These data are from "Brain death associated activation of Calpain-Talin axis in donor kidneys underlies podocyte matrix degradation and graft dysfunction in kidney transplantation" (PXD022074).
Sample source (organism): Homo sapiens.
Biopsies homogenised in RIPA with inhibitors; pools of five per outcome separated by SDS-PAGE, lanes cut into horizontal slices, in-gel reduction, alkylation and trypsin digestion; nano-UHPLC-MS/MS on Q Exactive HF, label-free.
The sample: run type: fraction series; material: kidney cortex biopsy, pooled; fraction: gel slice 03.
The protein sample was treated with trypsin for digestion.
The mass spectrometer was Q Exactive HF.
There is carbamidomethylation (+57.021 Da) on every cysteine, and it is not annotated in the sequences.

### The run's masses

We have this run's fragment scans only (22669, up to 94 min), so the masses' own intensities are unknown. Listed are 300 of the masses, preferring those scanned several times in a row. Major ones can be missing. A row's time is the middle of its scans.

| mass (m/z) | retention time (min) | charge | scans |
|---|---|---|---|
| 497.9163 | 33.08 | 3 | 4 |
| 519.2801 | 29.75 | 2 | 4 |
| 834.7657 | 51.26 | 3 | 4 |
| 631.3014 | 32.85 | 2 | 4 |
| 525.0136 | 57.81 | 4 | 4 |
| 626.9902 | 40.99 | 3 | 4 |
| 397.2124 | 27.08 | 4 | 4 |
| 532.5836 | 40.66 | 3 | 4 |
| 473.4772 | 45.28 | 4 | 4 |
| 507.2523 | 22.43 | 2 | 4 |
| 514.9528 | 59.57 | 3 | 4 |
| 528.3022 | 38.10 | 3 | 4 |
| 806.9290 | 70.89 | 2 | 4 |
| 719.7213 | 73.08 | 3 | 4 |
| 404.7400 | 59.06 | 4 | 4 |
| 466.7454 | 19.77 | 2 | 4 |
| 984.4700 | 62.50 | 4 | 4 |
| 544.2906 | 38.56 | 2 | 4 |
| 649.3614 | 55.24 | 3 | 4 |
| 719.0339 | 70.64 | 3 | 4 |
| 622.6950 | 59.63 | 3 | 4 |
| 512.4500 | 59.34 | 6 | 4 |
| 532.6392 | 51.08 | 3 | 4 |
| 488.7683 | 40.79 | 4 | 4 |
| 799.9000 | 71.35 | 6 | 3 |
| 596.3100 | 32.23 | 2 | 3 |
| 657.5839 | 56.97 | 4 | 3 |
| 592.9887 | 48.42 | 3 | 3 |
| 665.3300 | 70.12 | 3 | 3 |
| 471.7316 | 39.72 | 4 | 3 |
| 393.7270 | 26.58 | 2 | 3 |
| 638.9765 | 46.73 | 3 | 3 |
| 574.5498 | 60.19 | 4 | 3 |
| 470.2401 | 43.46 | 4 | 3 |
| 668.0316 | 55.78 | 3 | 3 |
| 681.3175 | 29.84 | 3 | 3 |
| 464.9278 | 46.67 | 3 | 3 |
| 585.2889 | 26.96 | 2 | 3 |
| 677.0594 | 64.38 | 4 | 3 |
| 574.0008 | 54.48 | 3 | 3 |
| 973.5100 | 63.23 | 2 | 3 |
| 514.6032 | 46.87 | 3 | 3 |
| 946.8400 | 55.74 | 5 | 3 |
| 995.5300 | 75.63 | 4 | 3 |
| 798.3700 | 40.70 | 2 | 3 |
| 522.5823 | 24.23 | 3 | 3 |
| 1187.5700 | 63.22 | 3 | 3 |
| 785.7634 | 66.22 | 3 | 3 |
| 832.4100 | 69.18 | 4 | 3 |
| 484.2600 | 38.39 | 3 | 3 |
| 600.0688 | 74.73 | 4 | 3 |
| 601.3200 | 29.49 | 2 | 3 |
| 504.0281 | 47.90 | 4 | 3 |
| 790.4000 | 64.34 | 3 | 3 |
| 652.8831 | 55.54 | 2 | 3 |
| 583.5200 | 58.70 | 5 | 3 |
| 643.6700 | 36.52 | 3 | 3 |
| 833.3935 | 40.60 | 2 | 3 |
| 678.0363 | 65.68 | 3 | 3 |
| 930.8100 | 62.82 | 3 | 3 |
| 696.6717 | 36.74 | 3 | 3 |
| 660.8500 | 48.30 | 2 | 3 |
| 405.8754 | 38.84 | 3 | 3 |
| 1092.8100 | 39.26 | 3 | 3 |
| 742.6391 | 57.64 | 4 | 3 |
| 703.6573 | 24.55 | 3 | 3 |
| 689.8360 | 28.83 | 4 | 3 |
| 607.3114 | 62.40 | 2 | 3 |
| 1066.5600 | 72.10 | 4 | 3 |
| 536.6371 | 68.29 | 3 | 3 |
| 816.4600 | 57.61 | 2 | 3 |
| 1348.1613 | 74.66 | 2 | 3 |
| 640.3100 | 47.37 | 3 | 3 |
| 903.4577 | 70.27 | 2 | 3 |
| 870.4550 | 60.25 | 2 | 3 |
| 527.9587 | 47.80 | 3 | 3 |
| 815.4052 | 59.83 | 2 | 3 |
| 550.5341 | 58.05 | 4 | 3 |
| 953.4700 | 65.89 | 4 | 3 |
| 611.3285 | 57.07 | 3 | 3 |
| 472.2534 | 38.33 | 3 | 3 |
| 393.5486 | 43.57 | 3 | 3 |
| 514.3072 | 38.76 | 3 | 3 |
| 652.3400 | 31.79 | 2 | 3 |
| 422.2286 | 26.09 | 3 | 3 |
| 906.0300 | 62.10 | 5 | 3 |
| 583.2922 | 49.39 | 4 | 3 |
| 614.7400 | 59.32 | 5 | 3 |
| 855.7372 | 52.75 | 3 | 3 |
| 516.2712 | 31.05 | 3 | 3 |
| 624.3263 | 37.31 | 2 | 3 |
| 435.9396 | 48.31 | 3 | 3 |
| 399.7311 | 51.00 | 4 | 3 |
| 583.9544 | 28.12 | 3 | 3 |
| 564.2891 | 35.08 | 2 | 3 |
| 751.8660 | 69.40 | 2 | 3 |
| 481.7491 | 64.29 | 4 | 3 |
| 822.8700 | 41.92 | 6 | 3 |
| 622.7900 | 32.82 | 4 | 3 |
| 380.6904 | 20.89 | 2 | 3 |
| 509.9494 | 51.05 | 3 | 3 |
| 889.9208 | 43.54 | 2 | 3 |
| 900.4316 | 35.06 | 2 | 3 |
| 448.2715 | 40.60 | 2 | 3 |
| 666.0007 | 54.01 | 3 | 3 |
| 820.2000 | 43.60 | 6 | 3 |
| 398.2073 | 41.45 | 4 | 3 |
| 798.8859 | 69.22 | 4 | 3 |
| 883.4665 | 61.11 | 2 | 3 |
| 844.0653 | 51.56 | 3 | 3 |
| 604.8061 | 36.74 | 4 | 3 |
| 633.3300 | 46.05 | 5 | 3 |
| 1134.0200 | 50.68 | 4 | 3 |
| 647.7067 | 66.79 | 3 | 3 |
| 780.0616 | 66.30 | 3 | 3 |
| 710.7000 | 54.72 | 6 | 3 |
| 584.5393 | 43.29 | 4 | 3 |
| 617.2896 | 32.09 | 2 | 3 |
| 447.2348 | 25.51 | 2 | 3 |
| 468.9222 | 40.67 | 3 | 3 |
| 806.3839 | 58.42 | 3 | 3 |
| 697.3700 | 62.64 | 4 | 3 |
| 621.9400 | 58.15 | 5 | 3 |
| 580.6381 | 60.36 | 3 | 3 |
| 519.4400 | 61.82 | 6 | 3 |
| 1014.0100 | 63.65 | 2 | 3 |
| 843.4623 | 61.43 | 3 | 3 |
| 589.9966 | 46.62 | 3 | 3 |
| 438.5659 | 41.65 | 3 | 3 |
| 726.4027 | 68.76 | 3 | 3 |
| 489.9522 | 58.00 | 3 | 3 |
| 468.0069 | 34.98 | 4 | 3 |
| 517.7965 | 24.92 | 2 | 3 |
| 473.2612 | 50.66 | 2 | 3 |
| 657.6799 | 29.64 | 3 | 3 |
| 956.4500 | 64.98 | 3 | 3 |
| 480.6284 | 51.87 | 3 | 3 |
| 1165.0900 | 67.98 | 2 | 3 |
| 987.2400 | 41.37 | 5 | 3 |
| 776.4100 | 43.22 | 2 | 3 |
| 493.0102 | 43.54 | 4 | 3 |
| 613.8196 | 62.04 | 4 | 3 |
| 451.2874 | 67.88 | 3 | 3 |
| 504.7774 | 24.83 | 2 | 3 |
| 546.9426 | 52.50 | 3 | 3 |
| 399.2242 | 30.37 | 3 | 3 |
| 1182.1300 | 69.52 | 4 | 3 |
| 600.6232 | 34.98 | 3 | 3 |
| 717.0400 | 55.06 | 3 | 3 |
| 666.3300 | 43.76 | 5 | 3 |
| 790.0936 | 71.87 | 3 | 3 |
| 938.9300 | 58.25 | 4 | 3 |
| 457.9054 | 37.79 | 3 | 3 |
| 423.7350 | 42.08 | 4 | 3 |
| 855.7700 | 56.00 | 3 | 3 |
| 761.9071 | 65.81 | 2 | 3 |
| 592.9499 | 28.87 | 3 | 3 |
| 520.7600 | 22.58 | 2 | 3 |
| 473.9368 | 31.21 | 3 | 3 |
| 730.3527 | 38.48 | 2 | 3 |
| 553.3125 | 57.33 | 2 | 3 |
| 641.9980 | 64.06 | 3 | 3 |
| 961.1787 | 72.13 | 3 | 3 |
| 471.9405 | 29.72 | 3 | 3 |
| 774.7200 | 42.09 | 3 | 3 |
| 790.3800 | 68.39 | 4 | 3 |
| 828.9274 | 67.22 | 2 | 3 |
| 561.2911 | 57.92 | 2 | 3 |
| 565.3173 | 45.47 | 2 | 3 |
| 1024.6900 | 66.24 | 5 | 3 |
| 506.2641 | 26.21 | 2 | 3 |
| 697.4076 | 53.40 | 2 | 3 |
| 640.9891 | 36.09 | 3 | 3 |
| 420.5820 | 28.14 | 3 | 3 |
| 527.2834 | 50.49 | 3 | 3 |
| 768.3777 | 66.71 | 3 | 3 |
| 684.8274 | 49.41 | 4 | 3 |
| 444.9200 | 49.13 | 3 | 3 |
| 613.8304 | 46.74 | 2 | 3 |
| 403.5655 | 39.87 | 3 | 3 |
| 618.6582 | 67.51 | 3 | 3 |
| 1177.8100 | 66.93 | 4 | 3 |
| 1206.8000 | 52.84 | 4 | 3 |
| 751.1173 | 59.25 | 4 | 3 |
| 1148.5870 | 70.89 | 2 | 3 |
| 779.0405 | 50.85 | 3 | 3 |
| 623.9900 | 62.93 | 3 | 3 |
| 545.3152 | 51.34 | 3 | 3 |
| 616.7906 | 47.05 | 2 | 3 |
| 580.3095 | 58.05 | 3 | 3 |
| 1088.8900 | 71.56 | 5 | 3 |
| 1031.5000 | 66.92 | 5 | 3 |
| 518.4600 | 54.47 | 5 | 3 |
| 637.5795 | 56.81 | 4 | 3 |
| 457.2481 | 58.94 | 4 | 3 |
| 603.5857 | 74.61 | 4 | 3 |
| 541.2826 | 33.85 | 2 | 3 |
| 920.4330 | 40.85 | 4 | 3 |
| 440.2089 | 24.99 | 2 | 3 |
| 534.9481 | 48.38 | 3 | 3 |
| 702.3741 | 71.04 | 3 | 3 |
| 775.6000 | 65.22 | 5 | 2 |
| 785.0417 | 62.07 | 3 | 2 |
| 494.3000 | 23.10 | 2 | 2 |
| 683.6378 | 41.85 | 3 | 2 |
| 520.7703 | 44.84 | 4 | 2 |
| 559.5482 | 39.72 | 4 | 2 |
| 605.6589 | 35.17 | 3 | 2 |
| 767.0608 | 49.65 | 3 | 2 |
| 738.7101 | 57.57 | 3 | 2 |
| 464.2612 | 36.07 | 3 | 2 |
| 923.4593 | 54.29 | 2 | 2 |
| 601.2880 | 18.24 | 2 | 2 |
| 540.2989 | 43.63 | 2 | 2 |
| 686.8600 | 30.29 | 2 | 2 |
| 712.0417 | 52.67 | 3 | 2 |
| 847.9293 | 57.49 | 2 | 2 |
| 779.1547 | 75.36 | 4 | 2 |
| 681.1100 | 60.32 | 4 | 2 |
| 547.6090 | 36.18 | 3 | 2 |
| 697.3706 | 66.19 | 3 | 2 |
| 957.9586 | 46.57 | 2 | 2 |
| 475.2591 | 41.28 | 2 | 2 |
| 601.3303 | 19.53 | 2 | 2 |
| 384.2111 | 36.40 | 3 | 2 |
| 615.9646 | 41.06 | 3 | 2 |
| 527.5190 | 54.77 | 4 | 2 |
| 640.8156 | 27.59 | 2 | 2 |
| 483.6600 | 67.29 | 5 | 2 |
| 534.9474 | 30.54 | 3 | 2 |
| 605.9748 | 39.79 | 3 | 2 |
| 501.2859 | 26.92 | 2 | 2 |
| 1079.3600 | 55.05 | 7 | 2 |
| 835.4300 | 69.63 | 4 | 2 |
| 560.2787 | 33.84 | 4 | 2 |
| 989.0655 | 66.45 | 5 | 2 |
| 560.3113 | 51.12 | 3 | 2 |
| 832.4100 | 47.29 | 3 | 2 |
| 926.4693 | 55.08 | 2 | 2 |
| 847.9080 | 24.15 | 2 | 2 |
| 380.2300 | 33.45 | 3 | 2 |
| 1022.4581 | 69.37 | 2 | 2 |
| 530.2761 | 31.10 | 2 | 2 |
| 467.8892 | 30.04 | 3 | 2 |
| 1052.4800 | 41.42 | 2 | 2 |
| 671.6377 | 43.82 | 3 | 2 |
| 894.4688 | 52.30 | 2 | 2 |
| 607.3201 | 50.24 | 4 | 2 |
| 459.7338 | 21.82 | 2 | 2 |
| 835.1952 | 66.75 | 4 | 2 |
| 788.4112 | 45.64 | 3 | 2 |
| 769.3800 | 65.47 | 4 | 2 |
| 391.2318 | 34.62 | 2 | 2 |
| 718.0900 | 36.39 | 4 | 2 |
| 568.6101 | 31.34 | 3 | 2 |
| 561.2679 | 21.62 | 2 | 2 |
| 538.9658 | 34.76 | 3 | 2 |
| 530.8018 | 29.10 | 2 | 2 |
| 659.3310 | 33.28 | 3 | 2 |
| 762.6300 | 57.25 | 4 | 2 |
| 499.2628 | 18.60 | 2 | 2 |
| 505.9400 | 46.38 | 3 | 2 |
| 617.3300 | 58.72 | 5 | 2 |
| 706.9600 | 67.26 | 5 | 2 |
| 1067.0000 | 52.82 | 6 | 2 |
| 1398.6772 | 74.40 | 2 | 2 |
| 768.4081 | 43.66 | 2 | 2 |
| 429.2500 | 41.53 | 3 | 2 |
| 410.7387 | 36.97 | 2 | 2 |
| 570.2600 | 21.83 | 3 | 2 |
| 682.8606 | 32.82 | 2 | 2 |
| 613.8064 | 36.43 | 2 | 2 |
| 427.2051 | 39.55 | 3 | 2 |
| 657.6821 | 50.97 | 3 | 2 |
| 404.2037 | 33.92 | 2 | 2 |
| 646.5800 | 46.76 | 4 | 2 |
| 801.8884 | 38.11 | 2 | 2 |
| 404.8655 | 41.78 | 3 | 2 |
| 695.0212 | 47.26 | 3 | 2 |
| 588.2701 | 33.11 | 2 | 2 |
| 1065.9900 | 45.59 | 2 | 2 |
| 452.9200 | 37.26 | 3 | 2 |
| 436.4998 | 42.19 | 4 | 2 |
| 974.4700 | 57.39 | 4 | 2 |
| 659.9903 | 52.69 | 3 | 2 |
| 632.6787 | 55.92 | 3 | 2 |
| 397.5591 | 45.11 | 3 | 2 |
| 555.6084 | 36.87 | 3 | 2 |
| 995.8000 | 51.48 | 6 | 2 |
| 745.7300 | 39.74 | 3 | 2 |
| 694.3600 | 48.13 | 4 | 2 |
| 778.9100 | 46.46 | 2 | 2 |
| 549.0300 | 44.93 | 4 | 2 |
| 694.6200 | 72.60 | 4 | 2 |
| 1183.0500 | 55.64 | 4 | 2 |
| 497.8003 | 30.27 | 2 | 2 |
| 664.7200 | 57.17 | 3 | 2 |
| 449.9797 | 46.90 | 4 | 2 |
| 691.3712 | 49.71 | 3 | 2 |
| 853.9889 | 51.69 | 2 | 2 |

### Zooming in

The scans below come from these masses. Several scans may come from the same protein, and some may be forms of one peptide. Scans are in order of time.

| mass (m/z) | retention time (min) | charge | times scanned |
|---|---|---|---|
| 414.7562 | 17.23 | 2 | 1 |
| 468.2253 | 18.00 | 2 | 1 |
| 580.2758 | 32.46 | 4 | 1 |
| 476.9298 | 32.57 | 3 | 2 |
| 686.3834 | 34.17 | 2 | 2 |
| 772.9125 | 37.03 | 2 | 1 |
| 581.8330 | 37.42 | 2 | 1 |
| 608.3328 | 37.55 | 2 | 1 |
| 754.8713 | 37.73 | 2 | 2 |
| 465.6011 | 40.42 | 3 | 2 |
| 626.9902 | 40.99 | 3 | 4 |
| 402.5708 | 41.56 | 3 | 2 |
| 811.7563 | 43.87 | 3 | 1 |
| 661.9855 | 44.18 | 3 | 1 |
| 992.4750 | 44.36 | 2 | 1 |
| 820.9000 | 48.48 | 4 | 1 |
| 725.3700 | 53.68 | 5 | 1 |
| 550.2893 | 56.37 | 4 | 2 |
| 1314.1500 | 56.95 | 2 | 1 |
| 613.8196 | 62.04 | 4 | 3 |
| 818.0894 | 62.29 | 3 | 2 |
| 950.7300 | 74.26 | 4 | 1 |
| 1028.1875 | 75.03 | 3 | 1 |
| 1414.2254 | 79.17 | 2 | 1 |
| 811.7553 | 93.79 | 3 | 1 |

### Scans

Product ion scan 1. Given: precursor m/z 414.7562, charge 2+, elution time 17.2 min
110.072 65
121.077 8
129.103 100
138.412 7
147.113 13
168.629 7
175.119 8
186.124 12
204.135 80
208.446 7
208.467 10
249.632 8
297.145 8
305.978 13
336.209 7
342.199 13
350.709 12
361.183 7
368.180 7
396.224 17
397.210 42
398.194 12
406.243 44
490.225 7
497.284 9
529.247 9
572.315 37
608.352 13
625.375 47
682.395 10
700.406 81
Ion assignments: 147.11 -> y1; 204.14 -> y2; 572.32 -> y5; 700.41 -> y6; 350.71 -> y6(2+); 625.38 -> b5; 682.40 -> b6; 129.10 -> y1-18; 186.12 -> y2-18; 342.20 -> y6-17(2+); 608.35 -> b5-17; 406.24 -> parent-17(2+); 497.28 -> int KRPD
Peptide matches:
#1 KKRPDGK | highly likely

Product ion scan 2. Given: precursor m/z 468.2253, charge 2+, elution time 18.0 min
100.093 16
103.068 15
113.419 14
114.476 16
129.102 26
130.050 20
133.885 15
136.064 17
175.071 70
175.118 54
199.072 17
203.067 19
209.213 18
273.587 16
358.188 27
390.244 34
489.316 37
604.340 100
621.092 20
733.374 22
Ion assignments: 175.12 -> y1; 390.24 -> y3; 489.32 -> y4; 604.34 -> y5; 733.37 -> y6; 203.07 -> b2; 358.19 -> y6-18(2+); 175.07 -> a2
Peptide matches:
#1 DSEDVSKR | almost certain

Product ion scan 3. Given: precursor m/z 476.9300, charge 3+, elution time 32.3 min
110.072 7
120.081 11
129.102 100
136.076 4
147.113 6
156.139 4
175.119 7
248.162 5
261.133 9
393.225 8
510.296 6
Ion assignments: 147.11 -> y1; 248.16 -> y2; 510.30 -> y4; 393.23 -> y6(2+); 129.10 -> y1-18; 120.08 -> imm. F; 136.08 -> imm. Y
Peptide matches:
#1 VKETADFKVYTK | highly likely

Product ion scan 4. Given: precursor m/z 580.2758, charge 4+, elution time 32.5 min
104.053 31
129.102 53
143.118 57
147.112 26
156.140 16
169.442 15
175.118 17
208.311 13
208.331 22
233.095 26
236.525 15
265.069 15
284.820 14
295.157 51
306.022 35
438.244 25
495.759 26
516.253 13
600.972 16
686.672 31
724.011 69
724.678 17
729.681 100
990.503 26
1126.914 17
Ion assignments: nothing assigned
Peptide matches: unassigned

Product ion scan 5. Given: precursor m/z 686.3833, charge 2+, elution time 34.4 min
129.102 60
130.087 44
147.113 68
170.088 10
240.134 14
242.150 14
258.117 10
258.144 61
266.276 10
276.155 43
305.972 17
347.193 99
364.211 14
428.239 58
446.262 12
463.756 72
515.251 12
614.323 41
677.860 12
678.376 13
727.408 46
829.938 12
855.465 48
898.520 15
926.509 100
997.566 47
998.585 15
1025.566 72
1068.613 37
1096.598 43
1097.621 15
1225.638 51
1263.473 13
Ion assignments: 147.11 -> y1; 276.16 -> y2; 347.19 -> y3; 446.26 -> y4; 515.25 -> b4; 614.32 -> b5; 727.41 -> b6; 364.21 -> b6(2+); 855.47 -> b7; 428.24 -> b7(2+); 926.51 -> b8; 463.76 -> b8(2+); 1025.57 -> b9; 1096.60 -> b10; 1225.64 -> b11; 129.10 -> y1-18; 130.09 -> y1-17; 258.14 -> y2-18; 1068.61 -> a10; 677.86 -> parent-17(2+); 242.15 -> int LQ
Peptide matches:
#1 RTQEVLQAVAEK | almost certain

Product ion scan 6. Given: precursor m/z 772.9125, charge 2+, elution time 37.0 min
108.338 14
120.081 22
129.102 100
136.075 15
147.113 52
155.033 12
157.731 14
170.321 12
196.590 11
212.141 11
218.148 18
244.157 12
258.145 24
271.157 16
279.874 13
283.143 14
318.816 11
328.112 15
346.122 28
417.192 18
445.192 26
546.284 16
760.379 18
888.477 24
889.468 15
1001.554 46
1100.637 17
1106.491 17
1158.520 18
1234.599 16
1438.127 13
Ion assignments: 147.11 -> y1; 218.15 -> y2; 546.28 -> y5; 760.38 -> y7; 888.48 -> y8; 1001.55 -> y9; 1100.64 -> y10; 346.12 -> b3; 445.19 -> b4; 129.10 -> y1-18; 328.11 -> b3-18; 417.19 -> a4
Peptide matches:
#1 ETDVVLKVDAQEAK | almost certain

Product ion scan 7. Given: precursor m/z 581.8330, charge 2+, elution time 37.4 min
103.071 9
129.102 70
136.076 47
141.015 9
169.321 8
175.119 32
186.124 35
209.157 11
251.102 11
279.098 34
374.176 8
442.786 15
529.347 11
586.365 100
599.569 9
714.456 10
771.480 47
Ion assignments: 175.12 -> y1; 529.35 -> y5; 586.37 -> y6; 714.46 -> y7; 771.48 -> y8; 442.79 -> y9(2+); 279.10 -> b2; 374.18 -> b3-18; 251.10 -> a2; 186.12 -> int GK; 136.08 -> imm. Y
Peptide matches:
#1 YDLGKGAAVIR | almost certain

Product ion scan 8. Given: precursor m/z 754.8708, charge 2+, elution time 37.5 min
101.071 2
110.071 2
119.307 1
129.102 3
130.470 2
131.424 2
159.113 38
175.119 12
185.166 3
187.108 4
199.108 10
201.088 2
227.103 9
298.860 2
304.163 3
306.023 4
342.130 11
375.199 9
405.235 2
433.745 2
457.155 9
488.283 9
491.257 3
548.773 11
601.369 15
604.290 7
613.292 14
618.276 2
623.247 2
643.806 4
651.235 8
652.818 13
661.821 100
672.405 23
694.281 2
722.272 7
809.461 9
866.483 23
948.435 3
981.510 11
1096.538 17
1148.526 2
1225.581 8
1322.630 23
Ion assignments: 175.12 -> y1; 304.16 -> y2; 375.20 -> y3; 488.28 -> y4; 601.37 -> y5; 672.41 -> y6; 809.46 -> y7; 405.24 -> y7(2+); 866.48 -> y8; 433.75 -> y8(2+); 981.51 -> y9; 491.26 -> y9(2+); 1096.54 -> y10; 548.77 -> y10(2+); 1225.58 -> y11; 613.29 -> y11(2+); 1322.63 -> y12; 661.82 -> y12(2+); 187.11 -> b2; 604.29 -> y11-18(2+); 652.82 -> y12-18(2+); 159.11 -> a2; 199.11 -> int PE-28; 201.09 -> int AE; 227.10 -> int PE; 342.13 -> int PED; 457.16 -> int PEDD; 651.24 -> int PEDDGH; 110.07 -> imm. H
Peptide matches:
#1 SVPEDDGHALLAER | almost certain

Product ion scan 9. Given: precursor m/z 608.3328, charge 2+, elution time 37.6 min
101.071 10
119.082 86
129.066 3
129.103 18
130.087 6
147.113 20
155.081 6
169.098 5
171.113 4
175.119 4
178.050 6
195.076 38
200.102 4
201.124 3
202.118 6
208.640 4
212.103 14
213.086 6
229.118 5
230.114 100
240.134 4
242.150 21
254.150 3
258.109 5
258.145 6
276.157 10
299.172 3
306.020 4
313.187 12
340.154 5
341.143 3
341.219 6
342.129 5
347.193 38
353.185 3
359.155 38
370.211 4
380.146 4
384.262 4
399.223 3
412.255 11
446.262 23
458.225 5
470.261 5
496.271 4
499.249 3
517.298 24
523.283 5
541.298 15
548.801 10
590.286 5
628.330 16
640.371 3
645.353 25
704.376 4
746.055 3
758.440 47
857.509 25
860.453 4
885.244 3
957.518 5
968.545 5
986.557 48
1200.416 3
Relative to scan 5, the neutral mass is about 156.10 Da lighter. Recurring here: that scan's y1, y2, y3 and y4. Moved by the same mass: that scan's b4 to 359.16 (b3 here), b5 to 458.23 (b4 here).
Ion assignments: 147.11 -> y1; 276.16 -> y2; 347.19 -> y3; 446.26 -> y4; 517.30 -> y5; 645.35 -> y6; 758.44 -> y7; 857.51 -> y8; 986.56 -> y9; 230.11 -> b2; 359.16 -> b3; 458.23 -> b4; 129.10 -> y1-18; 130.09 -> y1-17; 258.15 -> y2-18; 628.33 -> y6-17; 968.55 -> y9-18; 548.80 -> y10-18(2+); 212.10 -> b2-18; 213.09 -> b2-17; 341.14 -> b3-18; 342.13 -> b3-17; 202.12 -> a2; 171.11 -> int AV; 200.10 -> int QA; 201.12 -> int EV-28; 229.12 -> int EV; 242.15 -> int LQ; 258.11 -> int QE; 299.17 -> int QAV; 313.19 -> int LQA; 341.22 -> int VLQ; 370.21 -> int QAVA; 412.26 -> int VLQA; 470.26 -> int QEVL; 101.07 -> imm. Q
Peptide matches:
#1 TQEVLQAVAEK | almost certain

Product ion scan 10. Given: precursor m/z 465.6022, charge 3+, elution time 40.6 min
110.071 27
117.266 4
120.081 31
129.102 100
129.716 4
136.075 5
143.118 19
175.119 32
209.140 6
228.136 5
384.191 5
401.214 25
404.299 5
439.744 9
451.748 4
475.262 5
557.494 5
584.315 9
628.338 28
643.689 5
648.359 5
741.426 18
Ion assignments: 175.12 -> y1; 401.21 -> y3; 628.34 -> y5; 741.43 -> y6; 439.74 -> y7(2+); 475.26 -> y8(2+); 584.32 -> y10(2+); 648.36 -> y11(2+); 384.19 -> y3-17; 228.14 -> int QV; 110.07 -> imm. H; 120.08 -> imm. F
Peptide matches:
#1 VKAFAHLQVPER | almost certain

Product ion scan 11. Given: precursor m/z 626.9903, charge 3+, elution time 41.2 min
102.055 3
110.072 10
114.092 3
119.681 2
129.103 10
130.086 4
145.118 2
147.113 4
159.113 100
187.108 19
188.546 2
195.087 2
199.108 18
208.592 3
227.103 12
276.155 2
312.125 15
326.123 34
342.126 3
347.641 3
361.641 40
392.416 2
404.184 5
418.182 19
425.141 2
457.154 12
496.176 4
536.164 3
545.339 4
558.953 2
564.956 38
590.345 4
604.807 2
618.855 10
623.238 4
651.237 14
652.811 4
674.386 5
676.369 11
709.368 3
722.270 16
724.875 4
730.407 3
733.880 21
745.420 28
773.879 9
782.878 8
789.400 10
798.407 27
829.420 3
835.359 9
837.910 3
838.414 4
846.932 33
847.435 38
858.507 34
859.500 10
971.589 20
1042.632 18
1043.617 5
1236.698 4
Relative to scan 8, this peptide measures about 370.22 Da heavier. Shared peaks include that scan's b2. Shifted by that mass: that scan's y1 to 545.34 (y4 here), y2 to 674.39 (y5 here), y3 to 745.42 (y6 here), y4 to 858.51 (y7 here), y5 to 971.59 (y8 here).
Ion assignments: 147.11 -> y1; 276.16 -> y2; 545.34 -> y4; 674.39 -> y5; 745.42 -> y6; 858.51 -> y7; 971.59 -> y8; 1042.63 -> y9; 590.35 -> y10(2+); 1236.70 -> y11; 618.86 -> y11(2+); 676.37 -> y12(2+); 733.88 -> y13(2+); 798.41 -> y14(2+); 846.93 -> y15(2+); 564.96 -> y15(3+); 187.11 -> b2; 129.10 -> y1-18; 130.09 -> y1-17; 724.88 -> y13-18(2+); 789.40 -> y14-18(2+); 838.41 -> y15-17(2+); 159.11 -> a2; 195.09 -> int GH; 199.11 -> int PE-28; 227.10 -> int PE; 425.14 -> int DDGH; 457.15 -> int PEDD; 651.24 -> int PEDDGH; 102.06 -> imm. E; 110.07 -> imm. H; 847.44 -> y15(2+) 13C
Peptide matches:
#1 SVPEDDGHALLAERIEK | almost certain

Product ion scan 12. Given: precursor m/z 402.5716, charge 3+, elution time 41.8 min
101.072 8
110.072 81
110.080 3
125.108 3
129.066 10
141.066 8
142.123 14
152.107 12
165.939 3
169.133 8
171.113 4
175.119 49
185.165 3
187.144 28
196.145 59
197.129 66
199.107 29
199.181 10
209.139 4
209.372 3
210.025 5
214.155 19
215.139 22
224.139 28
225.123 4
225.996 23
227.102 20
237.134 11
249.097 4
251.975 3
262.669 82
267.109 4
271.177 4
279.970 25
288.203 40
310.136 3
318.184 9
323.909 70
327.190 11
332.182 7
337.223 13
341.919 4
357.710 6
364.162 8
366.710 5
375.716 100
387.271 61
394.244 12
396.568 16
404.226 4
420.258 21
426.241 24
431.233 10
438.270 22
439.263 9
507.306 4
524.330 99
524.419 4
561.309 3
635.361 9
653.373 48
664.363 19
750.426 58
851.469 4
Ion assignments: 175.12 -> y1; 288.20 -> y2; 387.27 -> y3; 524.33 -> y4; 262.67 -> y4(2+); 653.37 -> y5; 327.19 -> y5(2+); 750.43 -> y6; 375.72 -> y6(2+); 851.47 -> y7; 426.24 -> y7(2+); 271.18 -> y2-17; 507.31 -> y4-17; 635.36 -> y5-18; 318.18 -> y5-18(2+); 366.71 -> y6-18(2+); 224.14 -> b2-18; 225.12 -> b2-17; 337.22 -> b3-18; 438.27 -> b4-18; 664.36 -> b6-18; 101.07 -> a1; 214.16 -> a2; 396.57 -> parent-18(3+); 171.11 -> int TP-28; 187.14 -> int LT-28; 197.13 -> int LT-18; 199.11 -> int TP; 209.14 -> int HV-28; 215.14 -> int LT; 227.10 -> int PE; 237.13 -> int HV; 249.10 -> int EH-18; 267.11 -> int EH; 364.16 -> int PEH; 110.07 -> imm. H
Peptide matches:
#1 QLLTPEHVLR | almost certain

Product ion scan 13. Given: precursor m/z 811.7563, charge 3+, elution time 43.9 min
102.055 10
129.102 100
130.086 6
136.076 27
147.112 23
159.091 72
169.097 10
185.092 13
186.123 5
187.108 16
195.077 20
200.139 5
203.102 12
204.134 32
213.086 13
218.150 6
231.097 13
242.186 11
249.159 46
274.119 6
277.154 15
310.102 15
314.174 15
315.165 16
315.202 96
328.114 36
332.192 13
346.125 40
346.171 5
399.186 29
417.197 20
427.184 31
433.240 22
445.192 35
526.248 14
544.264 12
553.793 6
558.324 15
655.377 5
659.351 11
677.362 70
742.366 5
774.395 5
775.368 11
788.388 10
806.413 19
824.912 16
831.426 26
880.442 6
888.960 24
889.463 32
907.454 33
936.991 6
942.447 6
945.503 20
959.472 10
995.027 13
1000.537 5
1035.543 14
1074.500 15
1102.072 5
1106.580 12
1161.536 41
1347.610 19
Relative to scan 6, the neutral mass is about 888.44 Da heavier. Shared peaks include scan 6's b3, b4 and y1. Shifted by that mass: scan 6's y2 to 1106.58 (y10 here).
Ion assignments: 147.11 -> y1; 204.13 -> y2; 332.19 -> y3; 433.24 -> y4; 677.36 -> y6; 806.41 -> y7; 907.45 -> y8; 1035.54 -> y9; 1106.58 -> y10; 553.79 -> y10(2+); 775.37 -> y14(2+); 824.91 -> y15(2+); 888.96 -> y16(2+); 945.50 -> y17(2+); 995.03 -> y18(2+); 1102.07 -> y20(2+); 231.10 -> b2; 346.13 -> b3; 445.19 -> b4; 544.26 -> b5; 129.10 -> y1-18; 130.09 -> y1-17; 186.12 -> y2-18; 187.11 -> y2-17; 315.17 -> y3-17; 659.35 -> y6-18; 788.39 -> y7-18; 880.44 -> y16-17(2+); 936.99 -> y17-17(2+); 213.09 -> b2-18; 328.11 -> b3-18; 427.18 -> b4-18; 526.25 -> b5-18; 102.06 -> a1; 203.10 -> a2; 417.20 -> a4; 200.14 -> int AK; 242.19 -> int LK; 889.46 -> y16(2+) 13C
Peptide matches:
#1 ETDVVLKVDAQEAKTEPFTQGK | almost certain

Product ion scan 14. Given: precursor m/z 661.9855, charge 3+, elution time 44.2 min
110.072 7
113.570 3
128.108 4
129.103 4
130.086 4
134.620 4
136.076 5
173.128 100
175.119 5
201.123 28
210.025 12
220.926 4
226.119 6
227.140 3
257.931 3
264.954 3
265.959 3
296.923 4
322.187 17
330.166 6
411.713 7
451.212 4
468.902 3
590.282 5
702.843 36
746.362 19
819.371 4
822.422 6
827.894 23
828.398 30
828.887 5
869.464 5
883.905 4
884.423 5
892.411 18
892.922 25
Ion assignments: 175.12 -> y1; 322.19 -> y2; 226.12 -> y3(2+); 822.42 -> y7; 411.71 -> y7(2+); 702.84 -> y12(2+); 746.36 -> y13(2+); 827.89 -> y14(2+); 892.41 -> y15(2+); 201.12 -> b2; 330.17 -> b3; 883.91 -> y15-17(2+); 173.13 -> a2; 136.08 -> imm. Y; 828.40 -> y14(2+) 13C
Peptide matches:
#1 SIEYSPQLEDAGSREFR | almost certain

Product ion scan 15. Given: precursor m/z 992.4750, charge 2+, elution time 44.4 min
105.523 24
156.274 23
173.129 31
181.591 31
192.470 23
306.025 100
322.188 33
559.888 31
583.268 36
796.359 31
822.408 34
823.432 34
Ion assignments: 322.19 -> y2; 822.41 -> y7; 173.13 -> a2; 583.27 -> int PQLED
Peptide matches:
#1 SIEYSPQLEDAGSREFR | about even

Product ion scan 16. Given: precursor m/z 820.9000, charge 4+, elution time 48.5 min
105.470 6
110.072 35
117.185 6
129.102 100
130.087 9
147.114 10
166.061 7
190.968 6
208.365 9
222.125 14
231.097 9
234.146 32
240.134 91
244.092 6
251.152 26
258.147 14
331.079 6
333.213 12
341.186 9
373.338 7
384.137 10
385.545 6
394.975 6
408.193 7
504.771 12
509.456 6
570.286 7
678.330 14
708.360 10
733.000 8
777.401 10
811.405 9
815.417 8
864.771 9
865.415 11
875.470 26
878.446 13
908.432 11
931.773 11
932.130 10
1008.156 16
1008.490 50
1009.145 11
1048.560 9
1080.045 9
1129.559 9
Ion assignments: 147.11 -> y1; 234.15 -> y2; 333.21 -> y3; 678.33 -> y6; 777.40 -> y7; 878.45 -> y8; 1048.56 -> y10; 708.36 -> y13(2+); 1129.56 -> y20(2+); 931.77 -> y25(3+); 1008.49 -> y27(3+); 258.15 -> b2; 129.10 -> y1-18; 130.09 -> y1-17; 240.13 -> b2-18; 341.19 -> b3-18; 231.10 -> int TE; 110.07 -> imm. H
Peptide matches:
#1 EKTEAEPTHVN[+0.9840]EEKLEHETAVTVSEEVSK | about even
#2 EKTEAEPTHVNEEKLEHETAVTVSEEVSK selected as M+1 | less likely
A deamidated peptide is hard to tell from a heavier isotope of the unmodified one.

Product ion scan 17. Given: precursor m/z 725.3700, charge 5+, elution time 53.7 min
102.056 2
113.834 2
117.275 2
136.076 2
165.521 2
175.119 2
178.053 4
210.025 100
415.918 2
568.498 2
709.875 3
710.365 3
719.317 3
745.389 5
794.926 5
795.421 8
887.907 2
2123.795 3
Ion assignments: 175.12 -> y1; 709.88 -> y12(2+); 745.39 -> y13(2+); 794.93 -> y14(2+); 719.32 -> b7; 710.37 -> y5-17; 102.06 -> imm. E; 795.42 -> y14(2+) 13C
Peptide matches:
#1 IESSSSQVAEGQTLDLNCLVAGQAHAQVTWHKR selected as M+2 | about even

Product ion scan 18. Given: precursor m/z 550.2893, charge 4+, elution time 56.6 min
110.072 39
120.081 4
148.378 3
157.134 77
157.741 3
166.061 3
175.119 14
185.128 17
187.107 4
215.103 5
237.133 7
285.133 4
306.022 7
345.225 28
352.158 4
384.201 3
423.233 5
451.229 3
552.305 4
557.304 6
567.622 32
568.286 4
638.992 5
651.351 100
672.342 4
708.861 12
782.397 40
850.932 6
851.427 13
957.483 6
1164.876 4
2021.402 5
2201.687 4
Ion assignments: 175.12 -> y1; 345.23 -> y3; 557.30 -> y5; 552.31 -> y10(2+); 651.35 -> y12(2+); 708.86 -> y13(2+); 782.40 -> y14(2+); 850.93 -> y15(2+); 567.62 -> y15(3+); 638.99 -> y17(3+); 185.13 -> b2; 157.13 -> a2; 187.11 -> int VD-28; 215.10 -> int VD; 237.13 -> int VH; 285.13 -> int HF; 384.20 -> int VHF; 451.23 -> int VDVH; 110.07 -> imm. H; 120.08 -> imm. F; 851.43 -> y15(2+) 13C
Peptide matches:
#1 AIVDVHFDPTTAFRAPDVAR | almost certain

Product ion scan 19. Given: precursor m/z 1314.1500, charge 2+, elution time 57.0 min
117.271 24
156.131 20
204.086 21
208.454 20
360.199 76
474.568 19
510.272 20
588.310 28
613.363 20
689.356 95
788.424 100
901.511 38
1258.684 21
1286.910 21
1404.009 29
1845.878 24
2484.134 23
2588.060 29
Ion assignments: 360.20 -> y3; 588.31 -> y5; 689.36 -> y6; 788.42 -> y7; 901.51 -> y8; 1845.88 -> y16
Peptide matches:
#1 GALNGQGALNSQEEEEVIVTEVGQR | highly likely

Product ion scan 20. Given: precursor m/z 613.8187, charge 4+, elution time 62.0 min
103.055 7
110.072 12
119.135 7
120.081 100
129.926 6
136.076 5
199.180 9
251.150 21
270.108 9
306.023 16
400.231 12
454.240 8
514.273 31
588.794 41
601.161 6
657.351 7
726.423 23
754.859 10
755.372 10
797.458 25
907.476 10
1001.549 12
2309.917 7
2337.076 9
Ion assignments: 400.23 -> y3; 514.27 -> y4; 726.42 -> y6; 797.46 -> y7; 1001.55 -> y9; 251.15 -> b2; 907.48 -> b8; 454.24 -> b8(2+); 588.79 -> b11(2+); 754.86 -> b14(2+); 270.11 -> int PGD; 110.07 -> imm. H; 120.08 -> imm. F
Peptide matches:
#1 HLISTHFAPGDFQGFALVNPQR | highly likely

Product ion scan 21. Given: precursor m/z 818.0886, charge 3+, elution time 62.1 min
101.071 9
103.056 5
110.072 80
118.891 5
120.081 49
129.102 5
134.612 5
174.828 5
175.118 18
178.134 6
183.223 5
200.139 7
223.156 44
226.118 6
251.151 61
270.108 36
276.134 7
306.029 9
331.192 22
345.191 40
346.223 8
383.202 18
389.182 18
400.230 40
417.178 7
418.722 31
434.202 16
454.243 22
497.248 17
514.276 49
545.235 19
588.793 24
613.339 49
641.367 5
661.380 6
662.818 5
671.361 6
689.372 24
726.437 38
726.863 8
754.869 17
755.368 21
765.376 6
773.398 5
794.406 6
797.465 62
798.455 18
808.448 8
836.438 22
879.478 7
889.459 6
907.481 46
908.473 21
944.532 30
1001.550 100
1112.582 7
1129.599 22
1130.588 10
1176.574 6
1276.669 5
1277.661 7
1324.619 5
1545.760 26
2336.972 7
The same neutral mass as scan 20, at another charge and at about the same time. Shared peaks include scan 20's b8(2+), b11(2+), b14(2+), y3, y4, y6, y7 and y9.
Ion assignments: 175.12 -> y1; 400.23 -> y3; 514.28 -> y4; 613.34 -> y5; 726.44 -> y6; 797.47 -> y7; 944.53 -> y8; 1001.55 -> y9; 1129.60 -> y10; 1276.67 -> y11; 1545.76 -> y14; 773.40 -> y14(2+); 251.15 -> b2; 689.37 -> b6; 345.19 -> b6(2+); 836.44 -> b7; 418.72 -> b7(2+); 907.48 -> b8; 454.24 -> b8(2+); 1176.57 -> b11; 588.79 -> b11(2+); 754.87 -> b14(2+); 383.20 -> y3-17; 497.25 -> y4-17; 1112.58 -> y10-17; 346.22 -> b3-18; 671.36 -> b6-18; 889.46 -> b8-18; 1130.59 -> b21-18(2+); 223.16 -> a2; 661.38 -> a6; 808.45 -> a7; 879.48 -> a8; 226.12 -> int PQ; 270.11 -> int PGD; 276.13 -> int FQ; 417.18 -> int PGDF; 545.24 -> int PGDFQ; 101.07 -> imm. Q; 110.07 -> imm. H; 120.08 -> imm. F; 755.37 -> b14(2+) 13C; 1277.66 -> y11 13C
Peptide matches:
#1 HLISTHFAPGDFQGFALVNPQR | almost certain

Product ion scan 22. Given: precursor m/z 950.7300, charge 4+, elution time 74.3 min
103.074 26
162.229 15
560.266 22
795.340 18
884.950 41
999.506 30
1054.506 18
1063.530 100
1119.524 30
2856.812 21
Ion assignments: 795.34 -> y6; 1119.52 -> y9; 560.27 -> y9(2+); 884.95 -> b16(2+); 1063.53 -> b19(2+); 1054.51 -> b19-18(2+)
Peptide matches:
#1 ALERREEEANVVLTGTVEEILNVDPVQHTYSCK selected as M+1 | about even
#2 ALERREEEANVVLTGTVEEILN[+0.9840]VDPVQHTYSCK | less likely
A deamidated peptide is hard to tell from a heavier isotope of the unmodified one.

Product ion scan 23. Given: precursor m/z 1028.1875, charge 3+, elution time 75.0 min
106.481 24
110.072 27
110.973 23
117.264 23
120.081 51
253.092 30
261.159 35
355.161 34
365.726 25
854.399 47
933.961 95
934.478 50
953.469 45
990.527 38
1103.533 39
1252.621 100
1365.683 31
Ion assignments: 854.40 -> y8; 953.47 -> y9; 1252.62 -> y12; 933.96 -> y17(2+); 990.53 -> y18(2+); 261.16 -> b2; 1103.53 -> b9; 253.09 -> int HD; 355.16 -> int PEQ; 110.07 -> imm. H; 120.08 -> imm. F
Peptide matches:
#1 FLVHDSFWALPEQFLGNKVDSYGGSLR | about even

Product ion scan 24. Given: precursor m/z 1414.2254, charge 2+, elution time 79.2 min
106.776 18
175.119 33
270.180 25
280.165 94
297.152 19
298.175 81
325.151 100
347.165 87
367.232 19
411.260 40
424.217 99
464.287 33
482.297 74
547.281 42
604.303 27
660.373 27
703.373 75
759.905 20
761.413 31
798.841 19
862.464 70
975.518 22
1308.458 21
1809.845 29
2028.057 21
Ion assignments: 175.12 -> y1; 347.17 -> y3; 547.28 -> y5; 660.37 -> y6; 761.41 -> y7; 862.46 -> y8; 1809.85 -> y17; 325.15 -> b3; 424.22 -> b4; 604.30 -> b6-18; 703.37 -> b7-18; 297.15 -> a3; 280.17 -> int VPT-18; 298.18 -> int VPT; 411.26 -> int PTVL; 482.30 -> int PTVLA
Peptide matches:
#1 [-17.0265]-QNVVPTVLALGSDVDM[+15.9949]DVLTTLSLGDR | highly likely

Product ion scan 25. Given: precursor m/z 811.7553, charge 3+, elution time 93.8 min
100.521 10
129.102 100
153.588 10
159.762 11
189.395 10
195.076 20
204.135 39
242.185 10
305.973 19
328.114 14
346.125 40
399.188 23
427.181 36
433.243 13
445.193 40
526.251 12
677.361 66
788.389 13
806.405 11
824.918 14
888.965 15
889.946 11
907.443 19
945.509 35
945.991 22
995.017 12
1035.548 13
Same precursor as scan 13, but 50 min later. Shared peaks include scan 13's y6, y7, y8, y9, y15(2+), y16(2+), y17(2+) and y18(2+).
Ion assignments: 204.14 -> y2; 433.24 -> y4; 677.36 -> y6; 806.41 -> y7; 907.44 -> y8; 1035.55 -> y9; 824.92 -> y15(2+); 888.97 -> y16(2+); 945.51 -> y17(2+); 995.02 -> y18(2+); 346.13 -> b3; 445.19 -> b4; 129.10 -> y1-18; 788.39 -> y7-18; 328.11 -> b3-18; 427.18 -> b4-18; 526.25 -> b5-18; 242.19 -> int LK
Peptide matches:
#1 ETDVVLKVDAQEAKTEPFTQGK | almost certain

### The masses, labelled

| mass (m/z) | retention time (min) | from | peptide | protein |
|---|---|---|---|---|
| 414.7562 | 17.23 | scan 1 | KKRPDGK | AKAP12 |
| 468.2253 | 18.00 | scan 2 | DSEDVSKR | AKAP12 |
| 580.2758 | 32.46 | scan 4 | no label | - |
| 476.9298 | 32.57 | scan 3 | VKETADFKVYTK | FLNA |
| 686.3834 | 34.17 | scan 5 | RTQEVLQAVAEK | AKAP12 |
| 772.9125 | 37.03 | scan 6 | ETDVVLKVDAQEAK | AKAP12 |
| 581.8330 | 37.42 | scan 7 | YDLGKGAAVIR | AGRN |
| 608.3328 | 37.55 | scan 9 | TQEVLQAVAEK | AKAP12 |
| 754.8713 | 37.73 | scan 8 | SVPEDDGHALLAER | AKAP12 |
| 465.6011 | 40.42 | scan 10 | VKAFAHLQVPER | HSPG2 |
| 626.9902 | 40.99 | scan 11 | SVPEDDGHALLAERIEK | AKAP12 |
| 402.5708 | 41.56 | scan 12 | QLLTPEHVLR | AGRN |
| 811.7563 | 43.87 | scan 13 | ETDVVLKVDAQEAKTEPFTQGK | AKAP12 |
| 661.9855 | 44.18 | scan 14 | SIEYSPQLEDAGSREFR | HSPG2 |
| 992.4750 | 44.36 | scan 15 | SIEYSPQLEDAGSREFR (uncertain) | HSPG2, if the peptide is right |
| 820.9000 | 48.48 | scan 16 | EKTEAEPTHVN[+0.9840]EEKLEHETAVTVSEEVSK (uncertain) | AKAP12, if the peptide is right |
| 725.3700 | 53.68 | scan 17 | IESSSSQVAEGQTLDLNCLVAGQAHAQVTWHKR selected as M+2 (uncertain) | HSPG2, if the peptide is right |
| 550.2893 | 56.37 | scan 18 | AIVDVHFDPTTAFRAPDVAR | AGRN |
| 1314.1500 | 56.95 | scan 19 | GALNGQGALNSQEEEEVIVTEVGQR | AKAP12 |
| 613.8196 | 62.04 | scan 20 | HLISTHFAPGDFQGFALVNPQR | HSPG2 |
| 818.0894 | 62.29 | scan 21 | HLISTHFAPGDFQGFALVNPQR | HSPG2 |
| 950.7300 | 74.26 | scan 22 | ALERREEEANVVLTGTVEEILNVDPVQHTYSCK selected as M+1 (only a guess) | AGRN, if the peptide is right |
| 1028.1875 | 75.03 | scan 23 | FLVHDSFWALPEQFLGNKVDSYGGSLR (uncertain) | HSPG2, if the peptide is right |
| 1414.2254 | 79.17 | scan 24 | [-17.0265]-QNVVPTVLALGSDVDM[+15.9949]DVLTTLSLGDR | COL6A2 |
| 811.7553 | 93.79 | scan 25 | ETDVVLKVDAQEAKTEPFTQGK | AKAP12 |

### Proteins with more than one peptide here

- Scans 1, 2, 5, 6, 8, 9, 11, 13, 19 and 25: 9 peptides of A-kinase anchor protein 12 (AKAP12, Q02952). These scans cover residues 86-118, 816-822, 1038-1049, 1089-1110 and 1674-1690 of its 1782 residues. Scan 16 may belong here too.
- Scans 7, 12 and 18: 3 peptides of Agrin (AGRN, O00468). These scans cover residues 1202-1221, 1704-1714 and 1801-1810 of its 2068 residues. Scan 22 may belong here too.
- Scans 10, 14, 20 and 21: 3 peptides of Basement membrane-specific heparan sulfate proteoglycan core protein (HSPG2, P98160). These scans cover residues 93-109, 1342-1363 and 3650-3661 of its 4391 residues. Scans 15, 17 and 23 may belong here too.